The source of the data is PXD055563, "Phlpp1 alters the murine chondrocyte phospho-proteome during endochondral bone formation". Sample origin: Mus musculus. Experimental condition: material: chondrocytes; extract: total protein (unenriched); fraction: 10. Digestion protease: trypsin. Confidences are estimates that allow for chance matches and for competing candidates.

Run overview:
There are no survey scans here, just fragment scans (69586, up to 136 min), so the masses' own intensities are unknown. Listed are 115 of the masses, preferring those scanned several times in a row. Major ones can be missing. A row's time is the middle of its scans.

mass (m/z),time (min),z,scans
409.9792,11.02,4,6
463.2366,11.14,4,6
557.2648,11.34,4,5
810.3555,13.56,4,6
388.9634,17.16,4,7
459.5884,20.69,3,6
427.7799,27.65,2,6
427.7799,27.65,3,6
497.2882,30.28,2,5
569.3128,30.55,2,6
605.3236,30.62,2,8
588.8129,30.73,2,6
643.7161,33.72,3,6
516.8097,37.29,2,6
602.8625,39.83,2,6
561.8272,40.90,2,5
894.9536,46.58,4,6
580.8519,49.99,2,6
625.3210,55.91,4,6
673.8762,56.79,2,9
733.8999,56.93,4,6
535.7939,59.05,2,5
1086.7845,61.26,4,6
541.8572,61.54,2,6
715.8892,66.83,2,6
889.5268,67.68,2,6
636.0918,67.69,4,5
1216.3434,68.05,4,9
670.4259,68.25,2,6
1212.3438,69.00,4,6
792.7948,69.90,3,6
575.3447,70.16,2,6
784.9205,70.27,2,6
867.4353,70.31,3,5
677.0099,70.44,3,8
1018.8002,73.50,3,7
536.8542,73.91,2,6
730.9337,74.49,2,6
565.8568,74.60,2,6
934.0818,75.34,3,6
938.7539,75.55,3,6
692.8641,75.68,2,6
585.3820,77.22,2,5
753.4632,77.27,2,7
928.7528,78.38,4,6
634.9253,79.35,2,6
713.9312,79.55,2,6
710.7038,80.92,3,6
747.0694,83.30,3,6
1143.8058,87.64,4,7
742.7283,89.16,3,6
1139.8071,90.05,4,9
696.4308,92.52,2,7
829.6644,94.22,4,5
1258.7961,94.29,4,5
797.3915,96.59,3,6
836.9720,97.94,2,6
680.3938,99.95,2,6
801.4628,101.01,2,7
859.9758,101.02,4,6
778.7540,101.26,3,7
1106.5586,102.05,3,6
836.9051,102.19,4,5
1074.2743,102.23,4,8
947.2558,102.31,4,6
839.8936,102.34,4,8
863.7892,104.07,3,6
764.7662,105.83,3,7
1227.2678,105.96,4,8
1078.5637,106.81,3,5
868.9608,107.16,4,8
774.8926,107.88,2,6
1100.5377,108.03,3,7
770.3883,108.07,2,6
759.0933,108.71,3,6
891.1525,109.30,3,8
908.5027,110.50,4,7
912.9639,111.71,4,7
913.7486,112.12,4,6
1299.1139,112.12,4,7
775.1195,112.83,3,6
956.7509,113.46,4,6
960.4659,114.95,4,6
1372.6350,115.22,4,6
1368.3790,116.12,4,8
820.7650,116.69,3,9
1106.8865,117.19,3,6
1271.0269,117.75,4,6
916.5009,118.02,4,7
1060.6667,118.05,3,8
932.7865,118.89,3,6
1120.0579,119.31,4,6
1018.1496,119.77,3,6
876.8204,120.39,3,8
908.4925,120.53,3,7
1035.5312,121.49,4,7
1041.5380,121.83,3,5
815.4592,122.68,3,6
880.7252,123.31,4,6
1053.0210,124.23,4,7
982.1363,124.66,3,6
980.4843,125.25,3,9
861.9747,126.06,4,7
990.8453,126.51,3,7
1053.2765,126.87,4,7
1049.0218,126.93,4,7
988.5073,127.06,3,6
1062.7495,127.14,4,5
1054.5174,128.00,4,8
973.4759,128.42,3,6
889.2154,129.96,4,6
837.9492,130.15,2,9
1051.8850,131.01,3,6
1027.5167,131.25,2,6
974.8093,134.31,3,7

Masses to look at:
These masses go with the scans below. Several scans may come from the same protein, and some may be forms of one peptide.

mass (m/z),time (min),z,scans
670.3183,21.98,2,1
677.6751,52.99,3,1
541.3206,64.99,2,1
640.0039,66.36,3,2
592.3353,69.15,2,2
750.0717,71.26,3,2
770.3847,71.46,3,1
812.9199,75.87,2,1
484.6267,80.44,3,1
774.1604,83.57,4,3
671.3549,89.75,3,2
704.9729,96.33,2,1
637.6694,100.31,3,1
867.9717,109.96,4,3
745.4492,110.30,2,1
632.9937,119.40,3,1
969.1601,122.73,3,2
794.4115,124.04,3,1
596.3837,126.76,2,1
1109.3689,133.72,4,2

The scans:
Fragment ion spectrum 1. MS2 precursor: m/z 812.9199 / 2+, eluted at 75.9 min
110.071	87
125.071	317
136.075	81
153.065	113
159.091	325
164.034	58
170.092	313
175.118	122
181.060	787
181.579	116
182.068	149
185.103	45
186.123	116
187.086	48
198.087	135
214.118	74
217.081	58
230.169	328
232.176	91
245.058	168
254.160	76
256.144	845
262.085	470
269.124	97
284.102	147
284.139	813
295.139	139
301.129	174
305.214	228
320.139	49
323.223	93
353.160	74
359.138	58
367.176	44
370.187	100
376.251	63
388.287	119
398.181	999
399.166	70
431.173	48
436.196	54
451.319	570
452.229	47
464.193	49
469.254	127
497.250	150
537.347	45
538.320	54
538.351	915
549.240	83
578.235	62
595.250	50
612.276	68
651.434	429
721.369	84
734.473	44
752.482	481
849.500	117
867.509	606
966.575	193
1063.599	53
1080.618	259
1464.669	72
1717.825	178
Interpretation: NM[Oxidation]PWNVDTLSK[TMTpro] [very strong]
Peak assignments:
110.071	87	none
125.071	317	none
136.075	81	none
153.065	113	none
159.091	325	W immonium
164.034	58	none
170.092	313	none
175.118	122	none
181.060	787	none
181.579	116	none
182.068	149	none
185.103	45	none
186.123	116	none
187.086	48	none
198.087	135	b(2)-CH4SO
214.118	74	none
217.081	58	none
230.169	328	none
232.176	91	none
245.058	168	b(2)-NH3
254.160	76	none
256.144	845	none
262.085	470	b(2)
269.124	97	none
284.102	147	none
284.139	813	none
295.139	139	b(3)-CH4SO
301.129	174	none
305.214	228	cleaved tag
320.139	49	none
323.223	93	none
353.160	74	none
359.138	58	b(3)
367.176	44	none
370.187	100	none
376.251	63	none
388.287	119	none
398.181	999	int PWN
399.166	70	none
431.173	48	int M[Oxidation]PW
436.196	54	none
451.319	570	y(1)
452.229	47	none
464.193	49	none
469.254	127	none
497.250	150	int PWNV
537.347	45	none
538.320	54	none
538.351	915	y(2)
549.240	83	none
578.235	62	none
595.250	50	none
612.276	68	int PWNVD
651.434	429	y(3)
721.369	84	none
734.473	44	y(4)-H2O
752.482	481	y(4)
849.500	117	y(5)-H2O
867.509	606	y(5)
966.575	193	y(6)
1063.599	53	y(7)-NH3
1080.618	259	y(7)
1464.669	72	none
1717.825	178	none

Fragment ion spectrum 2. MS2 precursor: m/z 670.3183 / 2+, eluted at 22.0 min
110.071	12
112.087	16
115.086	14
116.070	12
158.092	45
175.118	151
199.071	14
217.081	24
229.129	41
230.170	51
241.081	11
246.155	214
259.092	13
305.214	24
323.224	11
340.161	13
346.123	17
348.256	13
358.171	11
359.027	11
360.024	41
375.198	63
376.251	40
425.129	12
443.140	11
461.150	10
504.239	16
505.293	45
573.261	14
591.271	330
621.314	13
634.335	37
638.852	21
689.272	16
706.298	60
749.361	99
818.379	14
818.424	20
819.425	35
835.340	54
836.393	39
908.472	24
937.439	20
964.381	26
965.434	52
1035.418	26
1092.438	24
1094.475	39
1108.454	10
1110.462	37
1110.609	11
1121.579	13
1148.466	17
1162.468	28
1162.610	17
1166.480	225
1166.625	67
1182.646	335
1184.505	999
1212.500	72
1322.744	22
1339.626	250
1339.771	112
Interpretation: [TMTpro]-AEEDSEEAR [very strong]
Peak assignments:
110.071	12	none
112.087	16	R-NH3 immonium
115.086	14	none
116.070	12	none
158.092	45	y(1)-NH3
175.118	151	y(1)
199.071	14	none
217.081	24	none
229.129	41	y(2)-NH3
230.170	51	none
241.081	11	none
246.155	214	y(2)
259.092	13	none
305.214	24	cleaved tag
323.224	11	none
340.161	13	none
346.123	17	int SEE
348.256	13	a(1)
358.171	11	y(3)-NH3
359.027	11	none
360.024	41	none
375.198	63	y(3)
376.251	40	b(1)
425.129	12	none
443.140	11	none
461.150	10	int EEDS
504.239	16	y(4)
505.293	45	b(2)
573.261	14	y(5)-H2O
591.271	330	y(5)
621.314	13	none
634.335	37	b(3)
638.852	21	none
689.272	16	y(6)-NH3
706.298	60	y(6)
749.361	99	b(4)
818.379	14	b(5)-H2O
818.424	20	none
819.425	35	none
835.340	54	y(7)
836.393	39	b(5)
908.472	24	none
937.439	20	a(6)
964.381	26	y(8)
965.434	52	b(6)
1035.418	26	none
1092.438	24	none
1094.475	39	b(7)
1108.454	10	none
1110.462	37	none
1110.609	11	none
1121.579	13	none
1148.466	17	none
1162.468	28	none
1162.610	17	none
1166.480	225	none
1166.625	67	none
1182.646	335	none
1184.505	999	none
1212.500	72	none
1322.744	22	none
1339.626	250	p
1339.771	112	none

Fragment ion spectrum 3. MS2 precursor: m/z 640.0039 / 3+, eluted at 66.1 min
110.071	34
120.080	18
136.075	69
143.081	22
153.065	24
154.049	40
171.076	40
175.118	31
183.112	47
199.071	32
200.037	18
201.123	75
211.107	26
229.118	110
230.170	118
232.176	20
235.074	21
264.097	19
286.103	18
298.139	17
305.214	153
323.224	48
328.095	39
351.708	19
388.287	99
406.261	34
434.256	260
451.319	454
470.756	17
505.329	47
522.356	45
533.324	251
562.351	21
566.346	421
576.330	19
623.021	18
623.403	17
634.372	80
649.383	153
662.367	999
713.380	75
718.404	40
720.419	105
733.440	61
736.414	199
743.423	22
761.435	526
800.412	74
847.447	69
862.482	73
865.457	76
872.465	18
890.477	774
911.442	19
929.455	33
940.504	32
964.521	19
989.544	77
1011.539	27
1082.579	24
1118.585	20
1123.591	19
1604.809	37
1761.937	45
Interpretation: [TMTpro]-EVEVEVESM[Oxidation]DK[TMTpro] [very strong]
Peak assignments:
110.071	34	none
120.080	18	none
136.075	69	none
143.081	22	none
153.065	24	none
154.049	40	none
171.076	40	none
175.118	31	none
183.112	47	none
199.071	32	none
200.037	18	none
201.123	75	int VE-CO
211.107	26	int VE-H2O
229.118	110	int VE
230.170	118	none
232.176	20	none
235.074	21	int SM[Oxidation]
264.097	19	none
286.103	18	none
298.139	17	none
305.214	153	cleaved tag
323.224	48	none
328.095	39	none
351.708	19	none
388.287	99	none
406.261	34	a(1)
434.256	260	b(1)
451.319	454	y(1)
470.756	17	none
505.329	47	a(2)
522.356	45	none
533.324	251	b(2)
562.351	21	none
566.346	421	y(2)
576.330	19	none
623.021	18	none
623.403	17	none
634.372	80	a(3)
649.383	153	y(3)-CH4SO
662.367	999	b(3)
713.380	75	y(3)
718.404	40	none
720.419	105	none
733.440	61	a(4)
736.414	199	y(4)-CH4SO
743.423	22	b(4)-H2O
761.435	526	b(4)
800.412	74	y(4)
847.447	69	none
862.482	73	a(5)
865.457	76	y(5)-CH4SO
872.465	18	b(5)-H2O
890.477	774	b(5)
911.442	19	y(5)-H2O
929.455	33	y(5)
940.504	32	none
964.521	19	y(6)-CH4SO
989.544	77	b(6)
1011.539	27	none
1082.579	24	none
1118.585	20	b(7)
1123.591	19	none
1604.809	37	none
1761.937	45	none

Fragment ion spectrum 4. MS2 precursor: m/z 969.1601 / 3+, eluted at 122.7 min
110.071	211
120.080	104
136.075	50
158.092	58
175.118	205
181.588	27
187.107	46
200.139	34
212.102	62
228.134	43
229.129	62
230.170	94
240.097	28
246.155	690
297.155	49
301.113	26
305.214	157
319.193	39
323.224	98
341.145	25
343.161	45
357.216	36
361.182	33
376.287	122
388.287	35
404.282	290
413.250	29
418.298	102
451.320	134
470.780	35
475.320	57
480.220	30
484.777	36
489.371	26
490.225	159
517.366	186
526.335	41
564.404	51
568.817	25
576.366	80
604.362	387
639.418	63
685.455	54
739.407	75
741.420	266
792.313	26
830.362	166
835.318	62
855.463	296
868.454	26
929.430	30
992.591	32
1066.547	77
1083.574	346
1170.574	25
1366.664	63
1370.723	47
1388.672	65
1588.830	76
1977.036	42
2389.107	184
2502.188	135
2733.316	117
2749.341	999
Interpretation: [TMTpro]-VLPAQATEYAFAFIQVPQDEDAR with a sodium ion in place of a proton (+21.982 Da); the site is not settled [strong]
Peak assignments:
110.071	211	none
120.080	104	F immonium
136.075	50	Y immonium
158.092	58	y(1)-NH3
175.118	205	y(1)
181.588	27	none
187.107	46	none
200.139	34	none
212.102	62	none
228.134	43	none
229.129	62	y(2)-NH3
230.170	94	none
240.097	28	none
246.155	690	y(2)
297.155	49	int PAQ
301.113	26	none
305.214	157	cleaved tag
319.193	39	none
323.224	98	none
341.145	25	int PQD
343.161	45	none
357.216	36	none
361.182	33	y(3)
376.287	122	a(1)
388.287	35	none
404.282	290	b(1)
413.250	29	none
418.298	102	none
451.320	134	none
470.780	35	none
475.320	57	none
480.220	30	none
484.777	36	none
489.371	26	a(2)
490.225	159	y(4)
517.366	186	b(2)
526.335	41	none
564.404	51	none
568.817	25	none
576.366	80	none
604.362	387	none
639.418	63	none
685.455	54	b(4)
739.407	75	none
741.420	266	none
792.313	26	none
830.362	166	y(7)
835.318	62	none
855.463	296	none
868.454	26	none
929.430	30	y(8)
992.591	32	none
1066.547	77	none
1083.574	346	none
1170.574	25	y(10)
1366.664	63	none
1370.723	47	b(10)
1388.672	65	y(12)
1588.830	76	b(12)
1977.036	42	b(15)
2389.107	184	y(21)
2502.188	135	y(22)
2733.316	117	none
2749.341	999	none

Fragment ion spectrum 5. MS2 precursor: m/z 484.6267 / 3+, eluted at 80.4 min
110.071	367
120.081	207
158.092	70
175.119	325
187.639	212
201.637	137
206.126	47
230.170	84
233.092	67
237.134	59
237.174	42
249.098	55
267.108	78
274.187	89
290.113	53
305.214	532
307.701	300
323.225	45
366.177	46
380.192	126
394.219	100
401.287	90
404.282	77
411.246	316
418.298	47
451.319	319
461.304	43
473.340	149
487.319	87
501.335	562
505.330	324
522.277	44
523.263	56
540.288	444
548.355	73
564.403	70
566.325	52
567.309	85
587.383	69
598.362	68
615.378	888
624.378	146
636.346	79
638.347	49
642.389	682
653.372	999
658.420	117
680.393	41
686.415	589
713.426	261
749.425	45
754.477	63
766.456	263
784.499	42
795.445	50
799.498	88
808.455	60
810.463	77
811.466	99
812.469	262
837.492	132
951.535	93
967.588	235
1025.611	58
Interpretation: [TMTpro]-PVNAIIEHVR [very strong]
Peak assignments:
110.071	367	H immonium
120.081	207	none
158.092	70	y(1)-NH3
175.119	325	y(1)
187.639	212	none
201.637	137	none
206.126	47	y(3)++
230.170	84	none
233.092	67	none
237.134	59	int HV
237.174	42	none
249.098	55	int EH-H2O
267.108	78	int EH
274.187	89	y(2)
290.113	53	none
305.214	532	cleaved tag
307.701	300	none
323.225	45	none
366.177	46	int EHV
380.192	126	int IEH
394.219	100	y(3)-NH3
401.287	90	none
404.282	77	none
411.246	316	y(3)
418.298	47	none
451.319	319	none
461.304	43	none
473.340	149	a(2)
487.319	87	none
501.335	562	b(2)
505.330	324	none
522.277	44	y(4)-H2O
523.263	56	y(4)-NH3
540.288	444	y(4)
548.355	73	none
564.403	70	none
566.325	52	none
567.309	85	none
587.383	69	a(3)
598.362	68	none
615.378	888	b(3)
624.378	146	none
636.346	79	y(5)-NH3
638.347	49	none
642.389	682	none
653.372	999	y(5)
658.420	117	a(4)
680.393	41	none
686.415	589	b(4)
713.426	261	none
749.425	45	y(6)-NH3
754.477	63	none
766.456	263	y(6)
784.499	42	none
795.445	50	none
799.498	88	b(5)
808.455	60	none
810.463	77	none
811.466	99	none
812.469	262	none
837.492	132	y(7)
951.535	93	y(8)
967.588	235	none
1025.611	58	none

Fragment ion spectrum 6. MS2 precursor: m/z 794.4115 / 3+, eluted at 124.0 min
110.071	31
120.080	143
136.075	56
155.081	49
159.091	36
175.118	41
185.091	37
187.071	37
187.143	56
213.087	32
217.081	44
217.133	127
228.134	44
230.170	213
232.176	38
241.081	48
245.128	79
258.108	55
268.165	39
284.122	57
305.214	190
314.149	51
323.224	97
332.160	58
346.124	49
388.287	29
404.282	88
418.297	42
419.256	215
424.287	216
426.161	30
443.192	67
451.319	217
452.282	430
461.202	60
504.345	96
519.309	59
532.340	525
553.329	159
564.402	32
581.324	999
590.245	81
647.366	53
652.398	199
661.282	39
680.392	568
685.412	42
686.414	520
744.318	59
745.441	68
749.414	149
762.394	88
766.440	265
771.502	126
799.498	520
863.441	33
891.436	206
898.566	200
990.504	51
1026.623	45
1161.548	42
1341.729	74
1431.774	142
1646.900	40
Interpretation: [TMTpro]-NLPGLVQEGEPFSEEATLF [strong]
Peak assignments:
110.071	31	none
120.080	143	F immonium
136.075	56	none
155.081	49	none
159.091	36	none
175.118	41	none
185.091	37	none
187.071	37	none
187.143	56	none
213.087	32	none
217.081	44	none
217.133	127	none
228.134	44	none
230.170	213	none
232.176	38	none
241.081	48	none
245.128	79	none
258.108	55	none
268.165	39	int LPG
284.122	57	int GEP
305.214	190	cleaved tag
314.149	51	int PFS-H2O
323.224	97	none
332.160	58	int PFS
346.124	49	int SEE
388.287	29	none
404.282	88	none
418.297	42	none
419.256	215	b(1)
424.287	216	none
426.161	30	none
443.192	67	none
451.319	217	none
452.282	430	none
461.202	60	int EPFS
504.345	96	a(2)
519.309	59	none
532.340	525	b(2)
553.329	159	none
564.402	32	none
581.324	999	none
590.245	81	int PFSEE
647.366	53	none
652.398	199	none
661.282	39	int PFSEEA
680.392	568	none
685.412	42	none
686.414	520	b(4)
744.318	59	none
745.441	68	none
749.414	149	none
762.394	88	none
766.440	265	none
771.502	126	a(5)
799.498	520	b(5)
863.441	33	none
891.436	206	none
898.566	200	b(6)
990.504	51	none
1026.623	45	b(7)
1161.548	42	none
1341.729	74	b(10)
1431.774	142	none
1646.900	40	none

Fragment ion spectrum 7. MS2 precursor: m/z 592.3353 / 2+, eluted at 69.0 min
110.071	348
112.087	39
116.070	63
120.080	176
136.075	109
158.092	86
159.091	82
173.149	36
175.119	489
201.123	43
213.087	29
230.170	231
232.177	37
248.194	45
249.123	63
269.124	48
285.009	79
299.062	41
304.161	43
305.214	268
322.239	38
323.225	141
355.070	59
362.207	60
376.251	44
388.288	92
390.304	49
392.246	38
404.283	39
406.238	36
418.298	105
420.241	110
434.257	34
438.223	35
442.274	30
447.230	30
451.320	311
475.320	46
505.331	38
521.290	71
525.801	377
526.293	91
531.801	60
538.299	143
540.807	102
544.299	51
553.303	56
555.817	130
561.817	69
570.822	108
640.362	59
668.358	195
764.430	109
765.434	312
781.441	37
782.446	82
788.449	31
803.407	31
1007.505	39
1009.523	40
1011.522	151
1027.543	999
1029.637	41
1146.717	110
Interpretation: [TMTpro]-DTFLVER [strong]
Peak assignments:
110.071	348	none
112.087	39	R-NH3 immonium
116.070	63	none
120.080	176	F immonium
136.075	109	none
158.092	86	y(1)-NH3
159.091	82	none
173.149	36	none
175.119	489	y(1)
201.123	43	none
213.087	29	none
230.170	231	none
232.177	37	none
248.194	45	none
249.123	63	none
269.124	48	none
285.009	79	none
299.062	41	none
304.161	43	y(2)
305.214	268	cleaved tag
322.239	38	none
323.225	141	none
355.070	59	none
362.207	60	none
376.251	44	none
388.288	92	none
390.304	49	none
392.246	38	a(1)
404.283	39	none
406.238	36	none
418.298	105	none
420.241	110	b(1)
434.257	34	none
438.223	35	none
442.274	30	none
447.230	30	none
451.320	311	none
475.320	46	none
505.331	38	none
521.290	71	b(2)
525.801	377	none
526.293	91	none
531.801	60	none
538.299	143	none
540.807	102	none
544.299	51	none
553.303	56	none
555.817	130	none
561.817	69	none
570.822	108	none
640.362	59	a(3)
668.358	195	b(3)
764.430	109	y(6)
765.434	312	none
781.441	37	b(4)
782.446	82	none
788.449	31	none
803.407	31	none
1007.505	39	none
1009.523	40	none
1011.522	151	none
1027.543	999	none
1029.637	41	none
1146.717	110	none

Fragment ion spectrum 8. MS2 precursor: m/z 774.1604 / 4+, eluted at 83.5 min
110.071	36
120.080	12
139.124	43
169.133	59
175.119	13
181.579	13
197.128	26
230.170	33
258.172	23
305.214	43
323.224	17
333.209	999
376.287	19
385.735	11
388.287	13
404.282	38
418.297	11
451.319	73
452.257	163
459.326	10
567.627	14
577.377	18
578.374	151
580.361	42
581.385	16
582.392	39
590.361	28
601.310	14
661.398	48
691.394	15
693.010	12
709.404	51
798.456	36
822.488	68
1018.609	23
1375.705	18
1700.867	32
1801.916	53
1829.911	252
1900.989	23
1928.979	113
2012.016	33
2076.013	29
Interpretation: [TMTpro]-VWAHYEERPVEEVM[Oxidation]PVLEEK[TMTpro] [very strong]
Peak assignments:
110.071	36	H immonium
120.080	12	none
139.124	43	none
169.133	59	none
175.119	13	none
181.579	13	none
197.128	26	none
230.170	33	none
258.172	23	none
305.214	43	cleaved tag
323.224	17	none
333.209	999	none
376.287	19	a(1)
385.735	11	none
388.287	13	none
404.282	38	b(1)
418.297	11	none
451.319	73	y(1)
452.257	163	none
459.326	10	none
567.627	14	b(11)+++
577.377	18	none
578.374	151	none
580.361	42	y(2)
581.385	16	none
582.392	39	none
590.361	28	b(2)
601.310	14	none
661.398	48	b(3)
691.394	15	y(3)-H2O
693.010	12	none
709.404	51	y(3)
798.456	36	b(4)
822.488	68	y(4)
1018.609	23	y(6)
1375.705	18	b(8)
1700.867	32	b(11)
1801.916	53	a(12)
1829.911	252	b(12)
1900.989	23	a(13)
1928.979	113	b(13)
2012.016	33	b(14)-CH4SO
2076.013	29	b(14)

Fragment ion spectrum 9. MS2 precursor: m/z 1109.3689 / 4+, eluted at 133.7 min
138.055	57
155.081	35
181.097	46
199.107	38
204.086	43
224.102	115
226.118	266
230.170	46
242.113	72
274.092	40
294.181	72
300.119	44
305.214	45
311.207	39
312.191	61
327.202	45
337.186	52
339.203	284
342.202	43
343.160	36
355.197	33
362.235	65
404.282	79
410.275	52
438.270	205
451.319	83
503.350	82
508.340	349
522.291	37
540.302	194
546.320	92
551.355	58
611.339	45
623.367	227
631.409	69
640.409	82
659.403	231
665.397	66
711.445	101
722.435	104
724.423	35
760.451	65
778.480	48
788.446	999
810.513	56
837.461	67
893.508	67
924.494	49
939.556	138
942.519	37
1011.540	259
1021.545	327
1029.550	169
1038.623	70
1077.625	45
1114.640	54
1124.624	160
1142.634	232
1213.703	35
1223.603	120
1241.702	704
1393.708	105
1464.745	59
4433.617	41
Interpretation: [TMTpro]-GPSIEPGSIVPQIVLNIDLAPTILDIAGLDSPSDVDGK[TMTpro] [strong]
Peak assignments:
138.055	57	none
155.081	35	int PG
181.097	46	int PT-H2O
199.107	38	int PT
204.086	43	none
224.102	115	int PGS-H2O
226.118	266	int PQ
230.170	46	none
242.113	72	int PGS
274.092	40	none
294.181	72	none
300.119	44	int DSP
305.214	45	cleaved tag
311.207	39	none
312.191	61	y(3)++
327.202	45	int VLN
337.186	52	none
339.203	284	int PQI
342.202	43	int IDL
343.160	36	int NID
355.197	33	int PGSI
362.235	65	b(1)
404.282	79	none
410.275	52	none
438.270	205	int IVPQ
451.319	83	y(1)
503.350	82	none
508.340	349	y(2)
522.291	37	none
540.302	194	int PTILD
546.320	92	b(3)
551.355	58	int PQIVL
611.339	45	none
623.367	227	y(3)
631.409	69	a(4)
640.409	82	none
659.403	231	b(4)
665.397	66	int PQIVLN
711.445	101	none
722.435	104	y(4)
724.423	35	none
760.451	65	a(5)
778.480	48	none
788.446	999	b(5)
810.513	56	none
837.461	67	y(5)
893.508	67	none
924.494	49	y(6)
939.556	138	none
942.519	37	b(7)
1011.540	259	b(8)-H2O
1021.545	327	y(7)
1029.550	169	b(8)
1038.623	70	none
1077.625	45	none
1114.640	54	a(9)
1124.624	160	b(9)-H2O
1142.634	232	b(9)
1213.703	35	a(10)
1223.603	120	y(9)
1241.702	704	b(10)
1393.708	105	y(11)
1464.745	59	y(12)
4433.617	41	none

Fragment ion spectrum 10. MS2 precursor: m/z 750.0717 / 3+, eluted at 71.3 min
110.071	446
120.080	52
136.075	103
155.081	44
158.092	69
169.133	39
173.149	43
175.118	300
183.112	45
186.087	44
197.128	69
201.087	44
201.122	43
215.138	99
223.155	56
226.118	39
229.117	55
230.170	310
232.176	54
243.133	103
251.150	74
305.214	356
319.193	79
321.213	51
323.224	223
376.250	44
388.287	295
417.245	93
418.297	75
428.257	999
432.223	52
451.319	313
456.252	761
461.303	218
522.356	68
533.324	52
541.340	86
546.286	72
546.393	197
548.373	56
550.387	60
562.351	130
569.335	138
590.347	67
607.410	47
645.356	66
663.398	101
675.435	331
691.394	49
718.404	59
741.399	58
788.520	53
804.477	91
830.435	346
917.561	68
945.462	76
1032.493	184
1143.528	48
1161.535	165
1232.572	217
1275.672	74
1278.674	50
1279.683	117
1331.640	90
Interpretation: LK[TMTpro]ELEVAESDGQVELER [very strong]
Peak assignments:
110.071	446	none
120.080	52	none
136.075	103	none
155.081	44	none
158.092	69	y(1)-NH3
169.133	39	none
173.149	43	none
175.118	300	y(1)
183.112	45	none
186.087	44	none
197.128	69	none
201.087	44	none
201.122	43	none
215.138	99	none
223.155	56	none
226.118	39	none
229.117	55	none
230.170	310	none
232.176	54	none
243.133	103	none
251.150	74	none
305.214	356	cleaved tag
319.193	79	none
321.213	51	none
323.224	223	none
376.250	44	none
388.287	295	none
417.245	93	y(3)
418.297	75	none
428.257	999	none
432.223	52	none
451.319	313	none
456.252	761	none
461.303	218	none
522.356	68	none
533.324	52	none
541.340	86	none
546.286	72	y(4)
546.393	197	b(2)
548.373	56	none
550.387	60	none
562.351	130	none
569.335	138	none
590.347	67	none
607.410	47	none
645.356	66	y(5)
663.398	101	none
675.435	331	b(3)
691.394	49	none
718.404	59	none
741.399	58	none
788.520	53	b(4)
804.477	91	int K[TMTpro]ELE
830.435	346	y(7)
917.561	68	b(5)
945.462	76	y(8)
1032.493	184	y(9)
1143.528	48	y(10)-H2O
1161.535	165	y(10)
1232.572	217	y(11)
1275.672	74	none
1278.674	50	none
1279.683	117	none
1331.640	90	y(12)

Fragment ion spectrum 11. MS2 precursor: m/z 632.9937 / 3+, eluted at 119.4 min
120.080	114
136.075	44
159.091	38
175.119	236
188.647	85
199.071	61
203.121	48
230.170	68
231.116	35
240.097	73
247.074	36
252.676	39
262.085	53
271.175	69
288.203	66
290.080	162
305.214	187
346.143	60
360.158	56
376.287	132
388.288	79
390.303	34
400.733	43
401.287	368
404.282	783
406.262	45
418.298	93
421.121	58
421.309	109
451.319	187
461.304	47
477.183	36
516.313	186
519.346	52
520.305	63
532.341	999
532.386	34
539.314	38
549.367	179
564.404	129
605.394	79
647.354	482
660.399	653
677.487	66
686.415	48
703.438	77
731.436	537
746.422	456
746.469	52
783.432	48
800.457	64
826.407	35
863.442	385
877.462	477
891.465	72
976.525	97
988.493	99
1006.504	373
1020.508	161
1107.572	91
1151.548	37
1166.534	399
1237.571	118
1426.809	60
Interpretation: [TMTpro]-VQQAC[Carbamidomethyl]EMVMDILR [very strong]
Peak assignments:
120.080	114	none
136.075	44	none
159.091	38	none
175.119	236	y(1)
188.647	85	none
199.071	61	none
203.121	48	int MV-CO
230.170	68	none
231.116	35	int MV
240.097	73	none
247.074	36	int MD
252.676	39	none
262.085	53	int C[Carbamidomethyl]E-CO
271.175	69	y(2)-NH3
288.203	66	y(2)
290.080	162	int C[Carbamidomethyl]E
305.214	187	cleaved tag
346.143	60	int VMD
360.158	56	int EMV
376.287	132	a(1)
388.288	79	none
390.303	34	none
400.733	43	none
401.287	368	y(3)
404.282	783	b(1)
406.262	45	none
418.298	93	none
421.121	58	int C[Carbamidomethyl]EM
421.309	109	none
451.319	187	none
461.304	47	none
477.183	36	int MVMD
516.313	186	y(4)
519.346	52	none
520.305	63	none
532.341	999	b(2)
532.386	34	none
539.314	38	none
549.367	179	none
564.404	129	none
605.394	79	none
647.354	482	y(5)
660.399	653	b(3)
677.487	66	none
686.415	48	none
703.438	77	a(4)
731.436	537	b(4)
746.422	456	y(6)
746.469	52	none
783.432	48	none
800.457	64	none
826.407	35	none
863.442	385	none
877.462	477	y(7)
891.465	72	b(5)
976.525	97	none
988.493	99	y(8)-H2O
1006.504	373	y(8)
1020.508	161	b(6)
1107.572	91	none
1151.548	37	b(7)
1166.534	399	y(9)
1237.571	118	y(10)
1426.809	60	none

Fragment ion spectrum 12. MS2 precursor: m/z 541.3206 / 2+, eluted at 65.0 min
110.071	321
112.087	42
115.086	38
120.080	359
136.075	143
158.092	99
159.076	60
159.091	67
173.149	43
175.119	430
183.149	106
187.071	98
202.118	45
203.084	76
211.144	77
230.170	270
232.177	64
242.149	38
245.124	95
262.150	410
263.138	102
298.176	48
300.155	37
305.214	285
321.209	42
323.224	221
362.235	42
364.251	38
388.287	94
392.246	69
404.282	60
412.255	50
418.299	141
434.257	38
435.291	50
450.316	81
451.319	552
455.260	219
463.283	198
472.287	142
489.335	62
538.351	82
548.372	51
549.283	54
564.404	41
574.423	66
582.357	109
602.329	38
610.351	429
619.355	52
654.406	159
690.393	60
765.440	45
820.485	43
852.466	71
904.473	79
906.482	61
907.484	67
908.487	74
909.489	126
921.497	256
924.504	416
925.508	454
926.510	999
Interpretation: [TMTpro]-SAFPLSR [strong]
Peak assignments:
110.071	321	none
112.087	42	R-NH3 immonium
115.086	38	none
120.080	359	F immonium
136.075	143	none
158.092	99	y(1)-NH3
159.076	60	none
159.091	67	none
173.149	43	none
175.119	430	y(1)
183.149	106	none
187.071	98	none
202.118	45	none
203.084	76	none
211.144	77	none
230.170	270	none
232.177	64	none
242.149	38	none
245.124	95	y(2)-NH3
262.150	410	y(2)
263.138	102	none
298.176	48	int PLS
300.155	37	none
305.214	285	cleaved tag
321.209	42	none
323.224	221	none
362.235	42	none
364.251	38	a(1)
388.287	94	none
392.246	69	b(1)
404.282	60	none
412.255	50	none
418.299	141	none
434.257	38	none
435.291	50	a(2)
450.316	81	none
451.319	552	none
455.260	219	y(4)-NH3
463.283	198	b(2)
472.287	142	y(4)
489.335	62	none
538.351	82	none
548.372	51	none
549.283	54	none
564.404	41	none
574.423	66	none
582.357	109	a(3)
602.329	38	y(5)-NH3
610.351	429	b(3)
619.355	52	y(5)
654.406	159	none
690.393	60	y(6)
765.440	45	none
820.485	43	b(5)
852.466	71	none
904.473	79	none
906.482	61	none
907.484	67	none
908.487	74	none
909.489	126	none
921.497	256	none
924.504	416	none
925.508	454	none
926.510	999	none

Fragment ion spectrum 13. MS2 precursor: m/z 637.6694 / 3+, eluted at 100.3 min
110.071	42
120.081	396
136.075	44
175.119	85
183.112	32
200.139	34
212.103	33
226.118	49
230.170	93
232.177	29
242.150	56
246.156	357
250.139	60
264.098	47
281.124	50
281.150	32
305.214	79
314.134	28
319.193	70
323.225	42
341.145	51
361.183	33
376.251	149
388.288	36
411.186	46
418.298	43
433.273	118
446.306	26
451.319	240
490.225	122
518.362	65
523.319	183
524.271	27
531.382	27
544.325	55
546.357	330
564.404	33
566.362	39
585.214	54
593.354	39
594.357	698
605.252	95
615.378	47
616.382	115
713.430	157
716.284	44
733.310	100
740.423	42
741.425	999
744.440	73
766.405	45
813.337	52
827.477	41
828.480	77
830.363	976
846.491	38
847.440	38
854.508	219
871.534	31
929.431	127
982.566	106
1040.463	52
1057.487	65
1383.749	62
Against scan 4, this peptide measures about 994.47 Da lighter. Shared peaks include that scan's y(1), y(2), y(3), y(4), y(7) and y(8). Moved by the same mass: that scan's b(10) to 376.251 (b(1) here), b(12) to 594.357 (b(3) here), b(15) to 982.566 (b(6) here).
Interpretation: [TMTpro]-AFAFIQVPQDEDAR [very strong]
Peak assignments:
110.071	42	none
120.081	396	F immonium
136.075	44	none
175.119	85	y(1)
183.112	32	none
200.139	34	none
212.103	33	none
226.118	49	int PQ
230.170	93	none
232.177	29	none
242.150	56	int IQ
246.156	357	y(2)
250.139	60	none
264.098	47	none
281.124	50	none
281.150	32	none
305.214	79	cleaved tag
314.134	28	none
319.193	70	none
323.225	42	none
341.145	51	int PQD
361.183	33	y(3)
376.251	149	b(1)
388.288	36	none
411.186	46	none
418.298	43	none
433.273	118	none
446.306	26	none
451.319	240	none
490.225	122	y(4)
518.362	65	none
523.319	183	b(2)
524.271	27	none
531.382	27	none
544.325	55	none
546.357	330	none
564.404	33	none
566.362	39	a(3)
585.214	54	int PQDED
593.354	39	none
594.357	698	b(3)
605.252	95	y(5)
615.378	47	none
616.382	115	none
713.430	157	a(4)
716.284	44	y(6)-NH3
733.310	100	y(6)
740.423	42	none
741.425	999	b(4)
744.440	73	none
766.405	45	none
813.337	52	y(7)-NH3
827.477	41	none
828.480	77	none
830.363	976	y(7)
846.491	38	none
847.440	38	none
854.508	219	b(5)
871.534	31	none
929.431	127	y(8)
982.566	106	b(6)
1040.463	52	y(9)-NH3
1057.487	65	y(9)
1383.749	62	none

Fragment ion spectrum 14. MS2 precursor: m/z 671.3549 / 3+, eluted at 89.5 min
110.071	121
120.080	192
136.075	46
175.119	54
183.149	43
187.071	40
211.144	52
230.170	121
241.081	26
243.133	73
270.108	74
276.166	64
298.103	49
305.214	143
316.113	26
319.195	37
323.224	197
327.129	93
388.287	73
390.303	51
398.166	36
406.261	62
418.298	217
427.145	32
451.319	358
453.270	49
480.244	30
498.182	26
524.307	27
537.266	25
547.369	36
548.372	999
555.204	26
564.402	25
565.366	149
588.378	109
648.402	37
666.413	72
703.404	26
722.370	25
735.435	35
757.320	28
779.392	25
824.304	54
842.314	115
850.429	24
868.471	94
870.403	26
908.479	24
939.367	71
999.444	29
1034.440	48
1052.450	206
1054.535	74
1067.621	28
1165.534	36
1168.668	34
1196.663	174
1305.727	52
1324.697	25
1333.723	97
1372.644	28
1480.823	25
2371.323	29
Interpretation: EGEEAGPGDPLLEAVPK[TMTpro] [very strong]
Peak assignments:
110.071	121	none
120.080	192	none
136.075	46	none
175.119	54	none
183.149	43	none
187.071	40	b(2)
211.144	52	none
230.170	121	none
241.081	26	none
243.133	73	none
270.108	74	int PGD
276.166	64	none
298.103	49	b(3)-H2O
305.214	143	cleaved tag
316.113	26	b(3)
319.195	37	none
323.224	197	none
327.129	93	int GPGD
388.287	73	none
390.303	51	none
398.166	36	none
406.261	62	none
418.298	217	none
427.145	32	b(4)-H2O
451.319	358	y(1)
453.270	49	int PLLE
480.244	30	int PGDPL
498.182	26	b(5)-H2O
524.307	27	int PLLEA
537.266	25	none
547.369	36	none
548.372	999	y(2)
555.204	26	b(6)-H2O
564.402	25	none
565.366	149	none
588.378	109	none
648.402	37	none
666.413	72	none
703.404	26	none
722.370	25	none
735.435	35	none
757.320	28	none
779.392	25	none
824.304	54	b(9)-H2O
842.314	115	b(9)
850.429	24	none
868.471	94	none
870.403	26	none
908.479	24	none
939.367	71	b(10)
999.444	29	none
1034.440	48	b(11)-H2O
1052.450	206	b(11)
1054.535	74	none
1067.621	28	none
1165.534	36	b(12)
1168.668	34	none
1196.663	174	none
1305.727	52	none
1324.697	25	none
1333.723	97	none
1372.644	28	none
1480.823	25	none
2371.323	29	none

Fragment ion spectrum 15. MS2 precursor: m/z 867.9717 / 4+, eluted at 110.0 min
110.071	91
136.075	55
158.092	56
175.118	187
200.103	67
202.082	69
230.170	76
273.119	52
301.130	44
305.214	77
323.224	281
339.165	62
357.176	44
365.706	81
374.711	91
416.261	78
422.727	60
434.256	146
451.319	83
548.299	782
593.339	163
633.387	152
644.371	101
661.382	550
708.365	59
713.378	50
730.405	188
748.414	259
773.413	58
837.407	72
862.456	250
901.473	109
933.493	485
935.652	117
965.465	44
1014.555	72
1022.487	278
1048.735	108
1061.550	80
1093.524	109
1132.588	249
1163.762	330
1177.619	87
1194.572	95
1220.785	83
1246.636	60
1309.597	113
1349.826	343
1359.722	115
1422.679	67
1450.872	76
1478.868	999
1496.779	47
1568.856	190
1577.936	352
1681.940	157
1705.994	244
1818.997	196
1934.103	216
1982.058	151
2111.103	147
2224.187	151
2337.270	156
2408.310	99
Interpretation: [TMTpro]-K[TMTpro]VVLDGEEVQIDILDTAGQEDYAAIR [very strong]
Peak assignments:
110.071	91	none
136.075	55	Y immonium
158.092	56	y(1)-NH3
175.118	187	y(1)
200.103	67	none
202.082	69	none
230.170	76	none
273.119	52	none
301.130	44	none
305.214	77	cleaved tag
323.224	281	none
339.165	62	int EVQ-H2O
357.176	44	int EVQ
365.706	81	none
374.711	91	none
416.261	78	none
422.727	60	none
434.256	146	none
451.319	83	none
548.299	782	none
593.339	163	y(5)
633.387	152	none
644.371	101	none
661.382	550	none
708.365	59	y(6)
713.378	50	none
730.405	188	none
748.414	259	none
773.413	58	none
837.407	72	y(7)
862.456	250	none
901.473	109	none
933.493	485	none
935.652	117	b(3)
965.465	44	y(8)
1014.555	72	none
1022.487	278	y(9)
1048.735	108	b(4)
1061.550	80	none
1093.524	109	y(10)
1132.588	249	none
1163.762	330	b(5)
1177.619	87	none
1194.572	95	y(11)
1220.785	83	b(6)
1246.636	60	none
1309.597	113	y(12)
1349.826	343	b(7)
1359.722	115	none
1422.679	67	y(13)
1450.872	76	a(8)
1478.868	999	b(8)
1496.779	47	none
1568.856	190	none
1577.936	352	b(9)
1681.940	157	none
1705.994	244	b(10)
1818.997	196	none
1934.103	216	b(12)
1982.058	151	none
2111.103	147	none
2224.187	151	none
2337.270	156	none
2408.310	99	none

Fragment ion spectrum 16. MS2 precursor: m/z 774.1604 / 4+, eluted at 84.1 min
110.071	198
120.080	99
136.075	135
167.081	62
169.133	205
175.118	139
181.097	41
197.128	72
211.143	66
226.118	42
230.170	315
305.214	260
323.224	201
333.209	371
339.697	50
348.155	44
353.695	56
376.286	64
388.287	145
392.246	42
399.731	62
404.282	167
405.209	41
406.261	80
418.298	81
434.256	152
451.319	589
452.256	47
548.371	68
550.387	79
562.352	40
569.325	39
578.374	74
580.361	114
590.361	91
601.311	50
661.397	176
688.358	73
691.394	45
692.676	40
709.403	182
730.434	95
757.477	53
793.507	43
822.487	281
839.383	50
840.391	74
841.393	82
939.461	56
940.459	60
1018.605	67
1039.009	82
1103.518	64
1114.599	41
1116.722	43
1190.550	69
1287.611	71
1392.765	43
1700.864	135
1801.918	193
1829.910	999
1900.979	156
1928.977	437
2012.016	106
The same precursor as scan 8. Shared peaks include scan 8's b(11), b(12), b(13), y(1), y(2), y(3), y(4) and y(6).
Interpretation: [TMTpro]-VWAHYEERPVEEVM[Oxidation]PVLEEK[TMTpro] [very strong]
Peak assignments:
110.071	198	H immonium
120.080	99	none
136.075	135	Y immonium
167.081	62	none
169.133	205	int PV-CO
175.118	139	none
181.097	41	none
197.128	72	int PV
211.143	66	none
226.118	42	none
230.170	315	none
305.214	260	cleaved tag
323.224	201	none
333.209	371	none
339.697	50	none
348.155	44	none
353.695	56	none
376.286	64	a(1)
388.287	145	none
392.246	42	none
399.731	62	b(4)++
404.282	167	b(1)
405.209	41	none
406.261	80	none
418.298	81	none
434.256	152	none
451.319	589	y(1)
452.256	47	none
548.371	68	none
550.387	79	none
562.352	40	y(2)-H2O
569.325	39	none
578.374	74	none
580.361	114	y(2)
590.361	91	b(2)
601.311	50	none
661.397	176	b(3)
688.358	73	b(8)++
691.394	45	y(3)-H2O
692.676	40	b(14)+++
709.403	182	y(3)
730.434	95	none
757.477	53	none
793.507	43	none
822.487	281	y(4)
839.383	50	none
840.391	74	none
841.393	82	none
939.461	56	none
940.459	60	none
1018.605	67	y(6)
1039.009	82	none
1103.518	64	none
1114.599	41	none
1116.722	43	none
1190.550	69	none
1287.611	71	none
1392.765	43	none
1700.864	135	b(11)
1801.918	193	a(12)
1829.910	999	b(12)
1900.979	156	a(13)
1928.977	437	b(13)
2012.016	106	b(14)-CH4SO

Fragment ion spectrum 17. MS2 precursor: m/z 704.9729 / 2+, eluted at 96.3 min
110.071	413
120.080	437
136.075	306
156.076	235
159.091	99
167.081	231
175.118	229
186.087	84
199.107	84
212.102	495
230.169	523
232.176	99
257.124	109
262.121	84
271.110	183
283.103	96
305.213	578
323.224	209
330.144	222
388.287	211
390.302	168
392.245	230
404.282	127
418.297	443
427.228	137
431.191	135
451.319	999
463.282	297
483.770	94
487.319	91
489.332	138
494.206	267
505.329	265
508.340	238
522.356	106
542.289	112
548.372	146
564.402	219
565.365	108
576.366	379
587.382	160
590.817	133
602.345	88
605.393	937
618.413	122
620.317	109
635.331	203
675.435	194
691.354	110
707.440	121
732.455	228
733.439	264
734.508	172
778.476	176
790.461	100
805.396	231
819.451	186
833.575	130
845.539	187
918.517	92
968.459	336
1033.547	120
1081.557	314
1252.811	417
Interpretation: [TMTpro]-SAIVGLIK[TMTpro] [very strong]
Peak assignments:
110.071	413	none
120.080	437	none
136.075	306	none
156.076	235	none
159.091	99	none
167.081	231	none
175.118	229	none
186.087	84	none
199.107	84	none
212.102	495	none
230.169	523	none
232.176	99	none
257.124	109	none
262.121	84	none
271.110	183	none
283.103	96	none
305.213	578	cleaved tag
323.224	209	none
330.144	222	none
388.287	211	none
390.302	168	none
392.245	230	b(1)
404.282	127	none
418.297	443	none
427.228	137	none
431.191	135	none
451.319	999	y(1)
463.282	297	b(2)
483.770	94	none
487.319	91	none
489.332	138	none
494.206	267	none
505.329	265	none
508.340	238	none
522.356	106	none
542.289	112	none
548.372	146	a(3)
564.402	219	y(2)
565.365	108	none
576.366	379	b(3)
587.382	160	none
590.817	133	none
602.345	88	none
605.393	937	none
618.413	122	none
620.317	109	none
635.331	203	none
675.435	194	b(4)
691.354	110	none
707.440	121	none
732.455	228	b(5)
733.439	264	none
734.508	172	y(4)
778.476	176	none
790.461	100	none
805.396	231	none
819.451	186	none
833.575	130	y(5)
845.539	187	b(6)
918.517	92	none
968.459	336	none
1033.547	120	none
1081.557	314	none
1252.811	417	none

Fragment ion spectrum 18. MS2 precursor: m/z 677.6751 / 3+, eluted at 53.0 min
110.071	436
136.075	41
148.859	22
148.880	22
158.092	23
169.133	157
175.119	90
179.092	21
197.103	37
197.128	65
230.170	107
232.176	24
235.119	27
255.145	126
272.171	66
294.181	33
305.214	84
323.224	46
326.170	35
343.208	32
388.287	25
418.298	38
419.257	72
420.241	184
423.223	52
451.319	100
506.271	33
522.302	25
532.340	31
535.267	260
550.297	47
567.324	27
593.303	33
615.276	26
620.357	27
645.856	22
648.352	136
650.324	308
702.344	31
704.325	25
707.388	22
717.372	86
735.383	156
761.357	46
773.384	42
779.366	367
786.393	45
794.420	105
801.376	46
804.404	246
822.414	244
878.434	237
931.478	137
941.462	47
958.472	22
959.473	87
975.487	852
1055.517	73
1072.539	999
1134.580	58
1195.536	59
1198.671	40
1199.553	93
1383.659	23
Interpretation: [TMTpro]-N[Deamidated]DISSHPPVEGSYAPR [very strong]
Peak assignments:
110.071	436	H immonium
136.075	41	Y immonium
148.859	22	none
148.880	22	none
158.092	23	y(1)-NH3
169.133	157	int PV-CO
175.119	90	y(1)
179.092	21	none
197.103	37	none
197.128	65	int PV
230.170	107	none
232.176	24	none
235.119	27	int HP
255.145	126	y(2)-NH3
272.171	66	y(2)
294.181	33	int PPV
305.214	84	cleaved tag
323.224	46	none
326.170	35	int PVE
343.208	32	y(3)
388.287	25	none
418.298	38	none
419.257	72	none
420.241	184	b(1)
423.223	52	int PPVE
451.319	100	none
506.271	33	y(4)
522.302	25	none
532.340	31	none
535.267	260	b(2)
550.297	47	none
567.324	27	none
593.303	33	y(5)
615.276	26	none
620.357	27	a(3)
645.856	22	none
648.352	136	b(3)
650.324	308	y(6)
702.344	31	none
704.325	25	none
707.388	22	a(4)
717.372	86	b(4)-H2O
735.383	156	b(4)
761.357	46	y(7)-H2O
773.384	42	none
779.366	367	y(7)
786.393	45	none
794.420	105	a(5)
801.376	46	none
804.404	246	b(5)-H2O
822.414	244	b(5)
878.434	237	y(8)
931.478	137	a(6)
941.462	47	b(6)-H2O
958.472	22	none
959.473	87	b(6)
975.487	852	y(9)
1055.517	73	y(10)-NH3
1072.539	999	y(10)
1134.580	58	none
1195.536	59	none
1198.671	40	none
1199.553	93	none
1383.659	23	y(13)

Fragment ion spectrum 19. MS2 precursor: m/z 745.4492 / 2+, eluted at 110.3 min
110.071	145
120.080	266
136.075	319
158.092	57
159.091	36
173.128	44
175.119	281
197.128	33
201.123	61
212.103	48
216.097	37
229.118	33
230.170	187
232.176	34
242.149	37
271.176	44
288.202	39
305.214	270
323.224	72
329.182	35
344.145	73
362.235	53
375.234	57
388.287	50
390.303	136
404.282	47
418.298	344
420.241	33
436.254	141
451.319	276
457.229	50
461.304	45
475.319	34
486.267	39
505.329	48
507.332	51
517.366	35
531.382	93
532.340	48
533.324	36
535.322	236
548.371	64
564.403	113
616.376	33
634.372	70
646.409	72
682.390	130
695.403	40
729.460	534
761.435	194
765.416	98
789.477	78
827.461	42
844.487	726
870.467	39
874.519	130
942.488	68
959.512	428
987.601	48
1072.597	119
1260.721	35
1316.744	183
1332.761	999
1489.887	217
Interpretation: [TMTpro]-IIN[Deamidated]DLLQSLR [very strong]
Peak assignments:
110.071	145	none
120.080	266	none
136.075	319	none
158.092	57	y(1)-NH3
159.091	36	none
173.128	44	int SL-CO
175.119	281	y(1)
197.128	33	none
201.123	61	int SL
212.103	48	none
216.097	37	int QS
229.118	33	int IN[Deamidated]
230.170	187	none
232.176	34	none
242.149	37	int LQ
271.176	44	y(2)-NH3
288.202	39	y(2)
305.214	270	cleaved tag
323.224	72	none
329.182	35	int LQS
344.145	73	int IN[Deamidated]D
362.235	53	none
375.234	57	y(3)
388.287	50	none
390.303	136	a(1)
404.282	47	none
418.298	344	b(1)
420.241	33	none
436.254	141	none
451.319	276	none
457.229	50	int IN[Deamidated]DL
461.304	45	none
475.319	34	none
486.267	39	y(4)-NH3
505.329	48	none
507.332	51	none
517.366	35	none
531.382	93	b(2)
532.340	48	none
533.324	36	none
535.322	236	none
548.371	64	none
564.403	113	none
616.376	33	y(5)
634.372	70	none
646.409	72	b(3)
682.390	130	none
695.403	40	none
729.460	534	y(6)
761.435	194	b(4)
765.416	98	none
789.477	78	none
827.461	42	y(7)-NH3
844.487	726	y(7)
870.467	39	none
874.519	130	b(5)
942.488	68	y(8)-NH3
959.512	428	y(8)
987.601	48	b(6)
1072.597	119	y(9)
1260.721	35	none
1316.744	183	none
1332.761	999	none
1489.887	217	p

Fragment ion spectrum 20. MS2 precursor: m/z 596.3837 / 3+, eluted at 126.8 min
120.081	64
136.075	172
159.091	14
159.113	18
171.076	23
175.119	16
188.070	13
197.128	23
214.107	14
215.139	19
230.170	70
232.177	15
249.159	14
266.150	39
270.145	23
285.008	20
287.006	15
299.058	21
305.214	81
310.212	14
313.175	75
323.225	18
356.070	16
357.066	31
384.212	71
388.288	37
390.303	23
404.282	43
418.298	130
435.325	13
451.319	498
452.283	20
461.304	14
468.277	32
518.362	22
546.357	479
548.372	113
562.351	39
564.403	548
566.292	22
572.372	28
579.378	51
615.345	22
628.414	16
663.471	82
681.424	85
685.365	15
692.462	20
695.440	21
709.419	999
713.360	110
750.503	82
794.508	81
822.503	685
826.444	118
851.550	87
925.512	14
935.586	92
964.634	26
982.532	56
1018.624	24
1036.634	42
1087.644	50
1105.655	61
Interpretation: [TMTpro]-LQYIITSVLK[TMTpro] selected as M+1 [very strong]
Peak assignments:
120.081	64	none
136.075	172	Y immonium
159.091	14	none
159.113	18	none
171.076	23	none
175.119	16	none
188.070	13	none
197.128	23	int IT-H2O
214.107	14	none
215.139	19	int IT
230.170	70	none
232.177	15	none
249.159	14	none
266.150	39	none
270.145	23	none
285.008	20	none
287.006	15	none
299.058	21	none
305.214	81	cleaved tag
310.212	14	none
313.175	75	none
323.225	18	none
356.070	16	none
357.066	31	none
384.212	71	none
388.288	37	none
390.303	23	a(1)
404.282	43	none
418.298	130	b(1)
435.325	13	none
451.319	498	y(1)
452.283	20	none
461.304	14	none
468.277	32	none
518.362	22	a(2)
546.357	479	b(2)
548.372	113	none
562.351	39	none
564.403	548	y(2)
566.292	22	none
572.372	28	none
579.378	51	none
615.345	22	none
628.414	16	none
663.471	82	y(3)
681.424	85	a(3)
685.365	15	none
692.462	20	none
695.440	21	none
709.419	999	b(3)
713.360	110	none
750.503	82	y(4)
794.508	81	a(4)
822.503	685	b(4)
826.444	118	none
851.550	87	y(5)
925.512	14	none
935.586	92	b(5)
964.634	26	y(6)
982.532	56	none
1018.624	24	b(6)-H2O
1036.634	42	b(6)
1087.644	50	none
1105.655	61	b(7)-H2O

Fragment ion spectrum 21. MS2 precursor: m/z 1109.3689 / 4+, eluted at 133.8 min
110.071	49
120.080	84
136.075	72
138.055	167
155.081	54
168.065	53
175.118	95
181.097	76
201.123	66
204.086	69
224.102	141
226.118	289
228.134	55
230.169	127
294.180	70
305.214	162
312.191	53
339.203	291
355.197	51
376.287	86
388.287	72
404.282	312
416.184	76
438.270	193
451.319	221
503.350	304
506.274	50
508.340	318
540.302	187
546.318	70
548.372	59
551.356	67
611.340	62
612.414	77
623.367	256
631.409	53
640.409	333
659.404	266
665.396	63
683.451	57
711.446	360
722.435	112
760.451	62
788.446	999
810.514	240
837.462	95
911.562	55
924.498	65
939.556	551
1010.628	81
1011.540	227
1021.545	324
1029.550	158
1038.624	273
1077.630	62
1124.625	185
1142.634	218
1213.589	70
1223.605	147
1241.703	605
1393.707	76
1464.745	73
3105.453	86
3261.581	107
Same precursor as scan 9 and at about the same time. Recurring here: that scan's y(3), y(4), y(5), y(6), y(7), y(9), y(11) and y(12).
Interpretation: [TMTpro]-GPSIEPGSIVPQIVLNIDLAPTILDIAGLDSPSDVDGK[TMTpro] [strong]
Peak assignments:
110.071	49	none
120.080	84	none
136.075	72	none
138.055	167	none
155.081	54	int PG
168.065	53	none
175.118	95	none
181.097	76	none
201.123	66	int SI
204.086	69	none
224.102	141	none
226.118	289	int PQ
228.134	55	int LN
230.169	127	none
294.180	70	int PTI-H2O
305.214	162	cleaved tag
312.191	53	int PTI
339.203	291	int PQI
355.197	51	int PGSI
376.287	86	none
388.287	72	none
404.282	312	none
416.184	76	none
438.270	193	int IVPQ
451.319	221	y(1)
503.350	304	none
506.274	50	none
508.340	318	y(2)
540.302	187	int PTILD
546.318	70	b(3)
548.372	59	none
551.356	67	int PQIVL
611.340	62	none
612.414	77	none
623.367	256	y(3)
631.409	53	a(4)
640.409	333	none
659.404	266	b(4)
665.396	63	int PQIVLN
683.451	57	none
711.446	360	none
722.435	112	y(4)
760.451	62	a(5)
788.446	999	b(5)
810.514	240	none
837.462	95	y(5)
911.562	55	none
924.498	65	y(6)
939.556	551	none
1010.628	81	none
1011.540	227	b(8)-H2O
1021.545	324	y(7)
1029.550	158	b(8)
1038.624	273	none
1077.630	62	none
1124.625	185	b(9)-H2O
1142.634	218	b(9)
1213.589	70	none
1223.605	147	y(9)
1241.703	605	b(10)
1393.707	76	y(11)
1464.745	73	y(12)
3105.453	86	none
3261.581	107	none

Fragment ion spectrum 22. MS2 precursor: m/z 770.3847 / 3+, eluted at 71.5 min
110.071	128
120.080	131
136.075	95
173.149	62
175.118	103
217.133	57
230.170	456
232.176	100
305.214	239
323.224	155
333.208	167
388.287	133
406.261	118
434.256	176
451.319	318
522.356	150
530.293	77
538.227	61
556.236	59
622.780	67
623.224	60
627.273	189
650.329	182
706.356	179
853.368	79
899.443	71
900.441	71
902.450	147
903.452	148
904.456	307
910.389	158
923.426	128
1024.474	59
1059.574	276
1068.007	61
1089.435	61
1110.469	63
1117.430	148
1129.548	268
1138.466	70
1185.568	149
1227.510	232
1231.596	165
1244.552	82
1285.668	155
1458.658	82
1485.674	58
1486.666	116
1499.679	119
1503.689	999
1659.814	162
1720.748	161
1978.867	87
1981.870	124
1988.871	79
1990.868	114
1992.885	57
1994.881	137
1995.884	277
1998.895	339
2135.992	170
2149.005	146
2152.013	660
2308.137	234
Interpretation: unidentified

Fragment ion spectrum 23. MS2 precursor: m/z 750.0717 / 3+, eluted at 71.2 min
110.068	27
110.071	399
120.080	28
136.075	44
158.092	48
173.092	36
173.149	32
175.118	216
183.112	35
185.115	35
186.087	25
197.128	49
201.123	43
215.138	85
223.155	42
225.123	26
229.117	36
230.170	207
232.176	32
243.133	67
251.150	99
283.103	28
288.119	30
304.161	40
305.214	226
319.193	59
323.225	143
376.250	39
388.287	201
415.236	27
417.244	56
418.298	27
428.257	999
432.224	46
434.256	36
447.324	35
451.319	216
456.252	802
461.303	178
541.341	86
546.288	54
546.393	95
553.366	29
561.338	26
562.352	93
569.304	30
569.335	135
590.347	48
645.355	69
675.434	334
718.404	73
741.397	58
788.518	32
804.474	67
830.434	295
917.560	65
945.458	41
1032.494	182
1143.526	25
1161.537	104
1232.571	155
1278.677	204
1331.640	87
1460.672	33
The same precursor as scan 10 and at about the same time. The peaks in common include scan 10's y(4), y(5), y(7), y(8), y(9), y(10), y(11) and y(12).
Interpretation: LK[TMTpro]ELEVAESDGQVELER [very strong]
Peak assignments:
110.068	27	none
110.071	399	none
120.080	28	none
136.075	44	none
158.092	48	y(1)-NH3
173.092	36	none
173.149	32	none
175.118	216	y(1)
183.112	35	none
185.115	35	none
186.087	25	none
197.128	49	none
201.123	43	none
215.138	85	none
223.155	42	none
225.123	26	none
229.117	36	none
230.170	207	none
232.176	32	none
243.133	67	none
251.150	99	none
283.103	28	none
288.119	30	int AES
304.161	40	y(2)
305.214	226	cleaved tag
319.193	59	none
323.225	143	none
376.250	39	none
388.287	201	none
415.236	27	none
417.244	56	y(3)
418.298	27	none
428.257	999	none
432.224	46	none
434.256	36	none
447.324	35	none
451.319	216	none
456.252	802	none
461.303	178	none
541.341	86	none
546.288	54	y(4)
546.393	95	b(2)
553.366	29	none
561.338	26	none
562.352	93	none
569.304	30	none
569.335	135	none
590.347	48	none
645.355	69	y(5)
675.434	334	b(3)
718.404	73	none
741.397	58	none
788.518	32	b(4)
804.474	67	int K[TMTpro]ELE
830.434	295	y(7)
917.560	65	b(5)
945.458	41	y(8)
1032.494	182	y(9)
1143.526	25	y(10)-H2O
1161.537	104	y(10)
1232.571	155	y(11)
1278.677	204	none
1331.640	87	y(12)
1460.672	33	y(13)

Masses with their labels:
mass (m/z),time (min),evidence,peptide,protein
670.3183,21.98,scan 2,[TMTpro]-AEEDSEEAR,Cdc37
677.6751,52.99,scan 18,[TMTpro]-N[Deamidated]DISSHPPVEGSYAPR,Snd1
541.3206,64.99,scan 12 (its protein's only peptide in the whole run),[TMTpro]-SAFPLSR,Nkiras2 (rests on one peptide)
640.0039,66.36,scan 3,[TMTpro]-EVEVEVESM[Oxidation]DK[TMTpro],Snd1
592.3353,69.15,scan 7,[TMTpro]-DTFLVER,Sulf1
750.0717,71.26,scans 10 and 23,LK[TMTpro]ELEVAESDGQVELER,Cdc37
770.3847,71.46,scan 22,no label,-
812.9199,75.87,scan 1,NM[Oxidation]PWNVDTLSK[TMTpro],Cdc37
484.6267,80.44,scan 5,[TMTpro]-PVNAIIEHVR,Snd1
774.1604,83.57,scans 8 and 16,[TMTpro]-VWAHYEERPVEEVM[Oxidation]PVLEEK[TMTpro],Snd1
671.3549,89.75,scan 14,EGEEAGPGDPLLEAVPK[TMTpro],Cdc37
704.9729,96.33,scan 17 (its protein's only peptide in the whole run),[TMTpro]-SAIVGLIK[TMTpro],Uevld (rests on one peptide)
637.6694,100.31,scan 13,[TMTpro]-AFAFIQVPQDEDAR,Snd1
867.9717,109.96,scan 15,[TMTpro]-K[TMTpro]VVLDGEEVQIDILDTAGQEDYAAIR,Rala (or a close relative)
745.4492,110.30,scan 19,[TMTpro]-IIN[Deamidated]DLLQSLR,Khsrp
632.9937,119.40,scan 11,[TMTpro]-VQQAC[Carbamidomethyl]EMVMDILR,Khsrp
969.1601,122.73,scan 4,"[TMTpro]-VLPAQATEYAFAFIQVPQDEDAR, carrying a sodium ion in place of a proton (+21.982 Da) at an undetermined site",Snd1
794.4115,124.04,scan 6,[TMTpro]-NLPGLVQEGEPFSEEATLF,Snd1
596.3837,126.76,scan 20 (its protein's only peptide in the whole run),[TMTpro]-LQYIITSVLK[TMTpro] selected as M+1,Uevld (rests on one peptide)
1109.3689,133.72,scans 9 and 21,[TMTpro]-GPSIEPGSIVPQIVLNIDLAPTILDIAGLDSPSDVDGK[TMTpro],Sulf1

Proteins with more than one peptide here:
- Scans 1, 2, 10, 14 and 23: 4 peptides of Hsp90 co-chaperone Cdc37 (Cdc37, Q61081). These scans cover residues 68-84, 112-122, 137-145 and 354-370 of its 379 residues.
- Scans 3, 4, 5, 6, 8, 13, 16 and 18: 7 peptides of Staphylococcal nuclease domain-containing protein 1 (Snd1, Q78PY7). These scans cover residues 194-203, 566-584, 593-603, 657-676, 716-731 and 788-810 of its 910 residues.
- Scans 7, 9 and 21: 2 peptides of Extracellular sulfatase Sulf-1 (Sulf1, Q8K007). These scans cover residues 346-383 and 409-415 of its 870 residues.
- Scans 11 and 19: 2 peptides of Far upstream element-binding protein 2 (Khsrp, Q3U0V1). These scans cover residues 293-305 and 386-395 of its 748 residues.
- Scans 17 and 20: 2 peptides of Ubiquitin-conjugating enzyme E2 variant 3 (Uevld, Q3U1V6). These scans cover residues 122-129 and 326-335 of its 471 residues.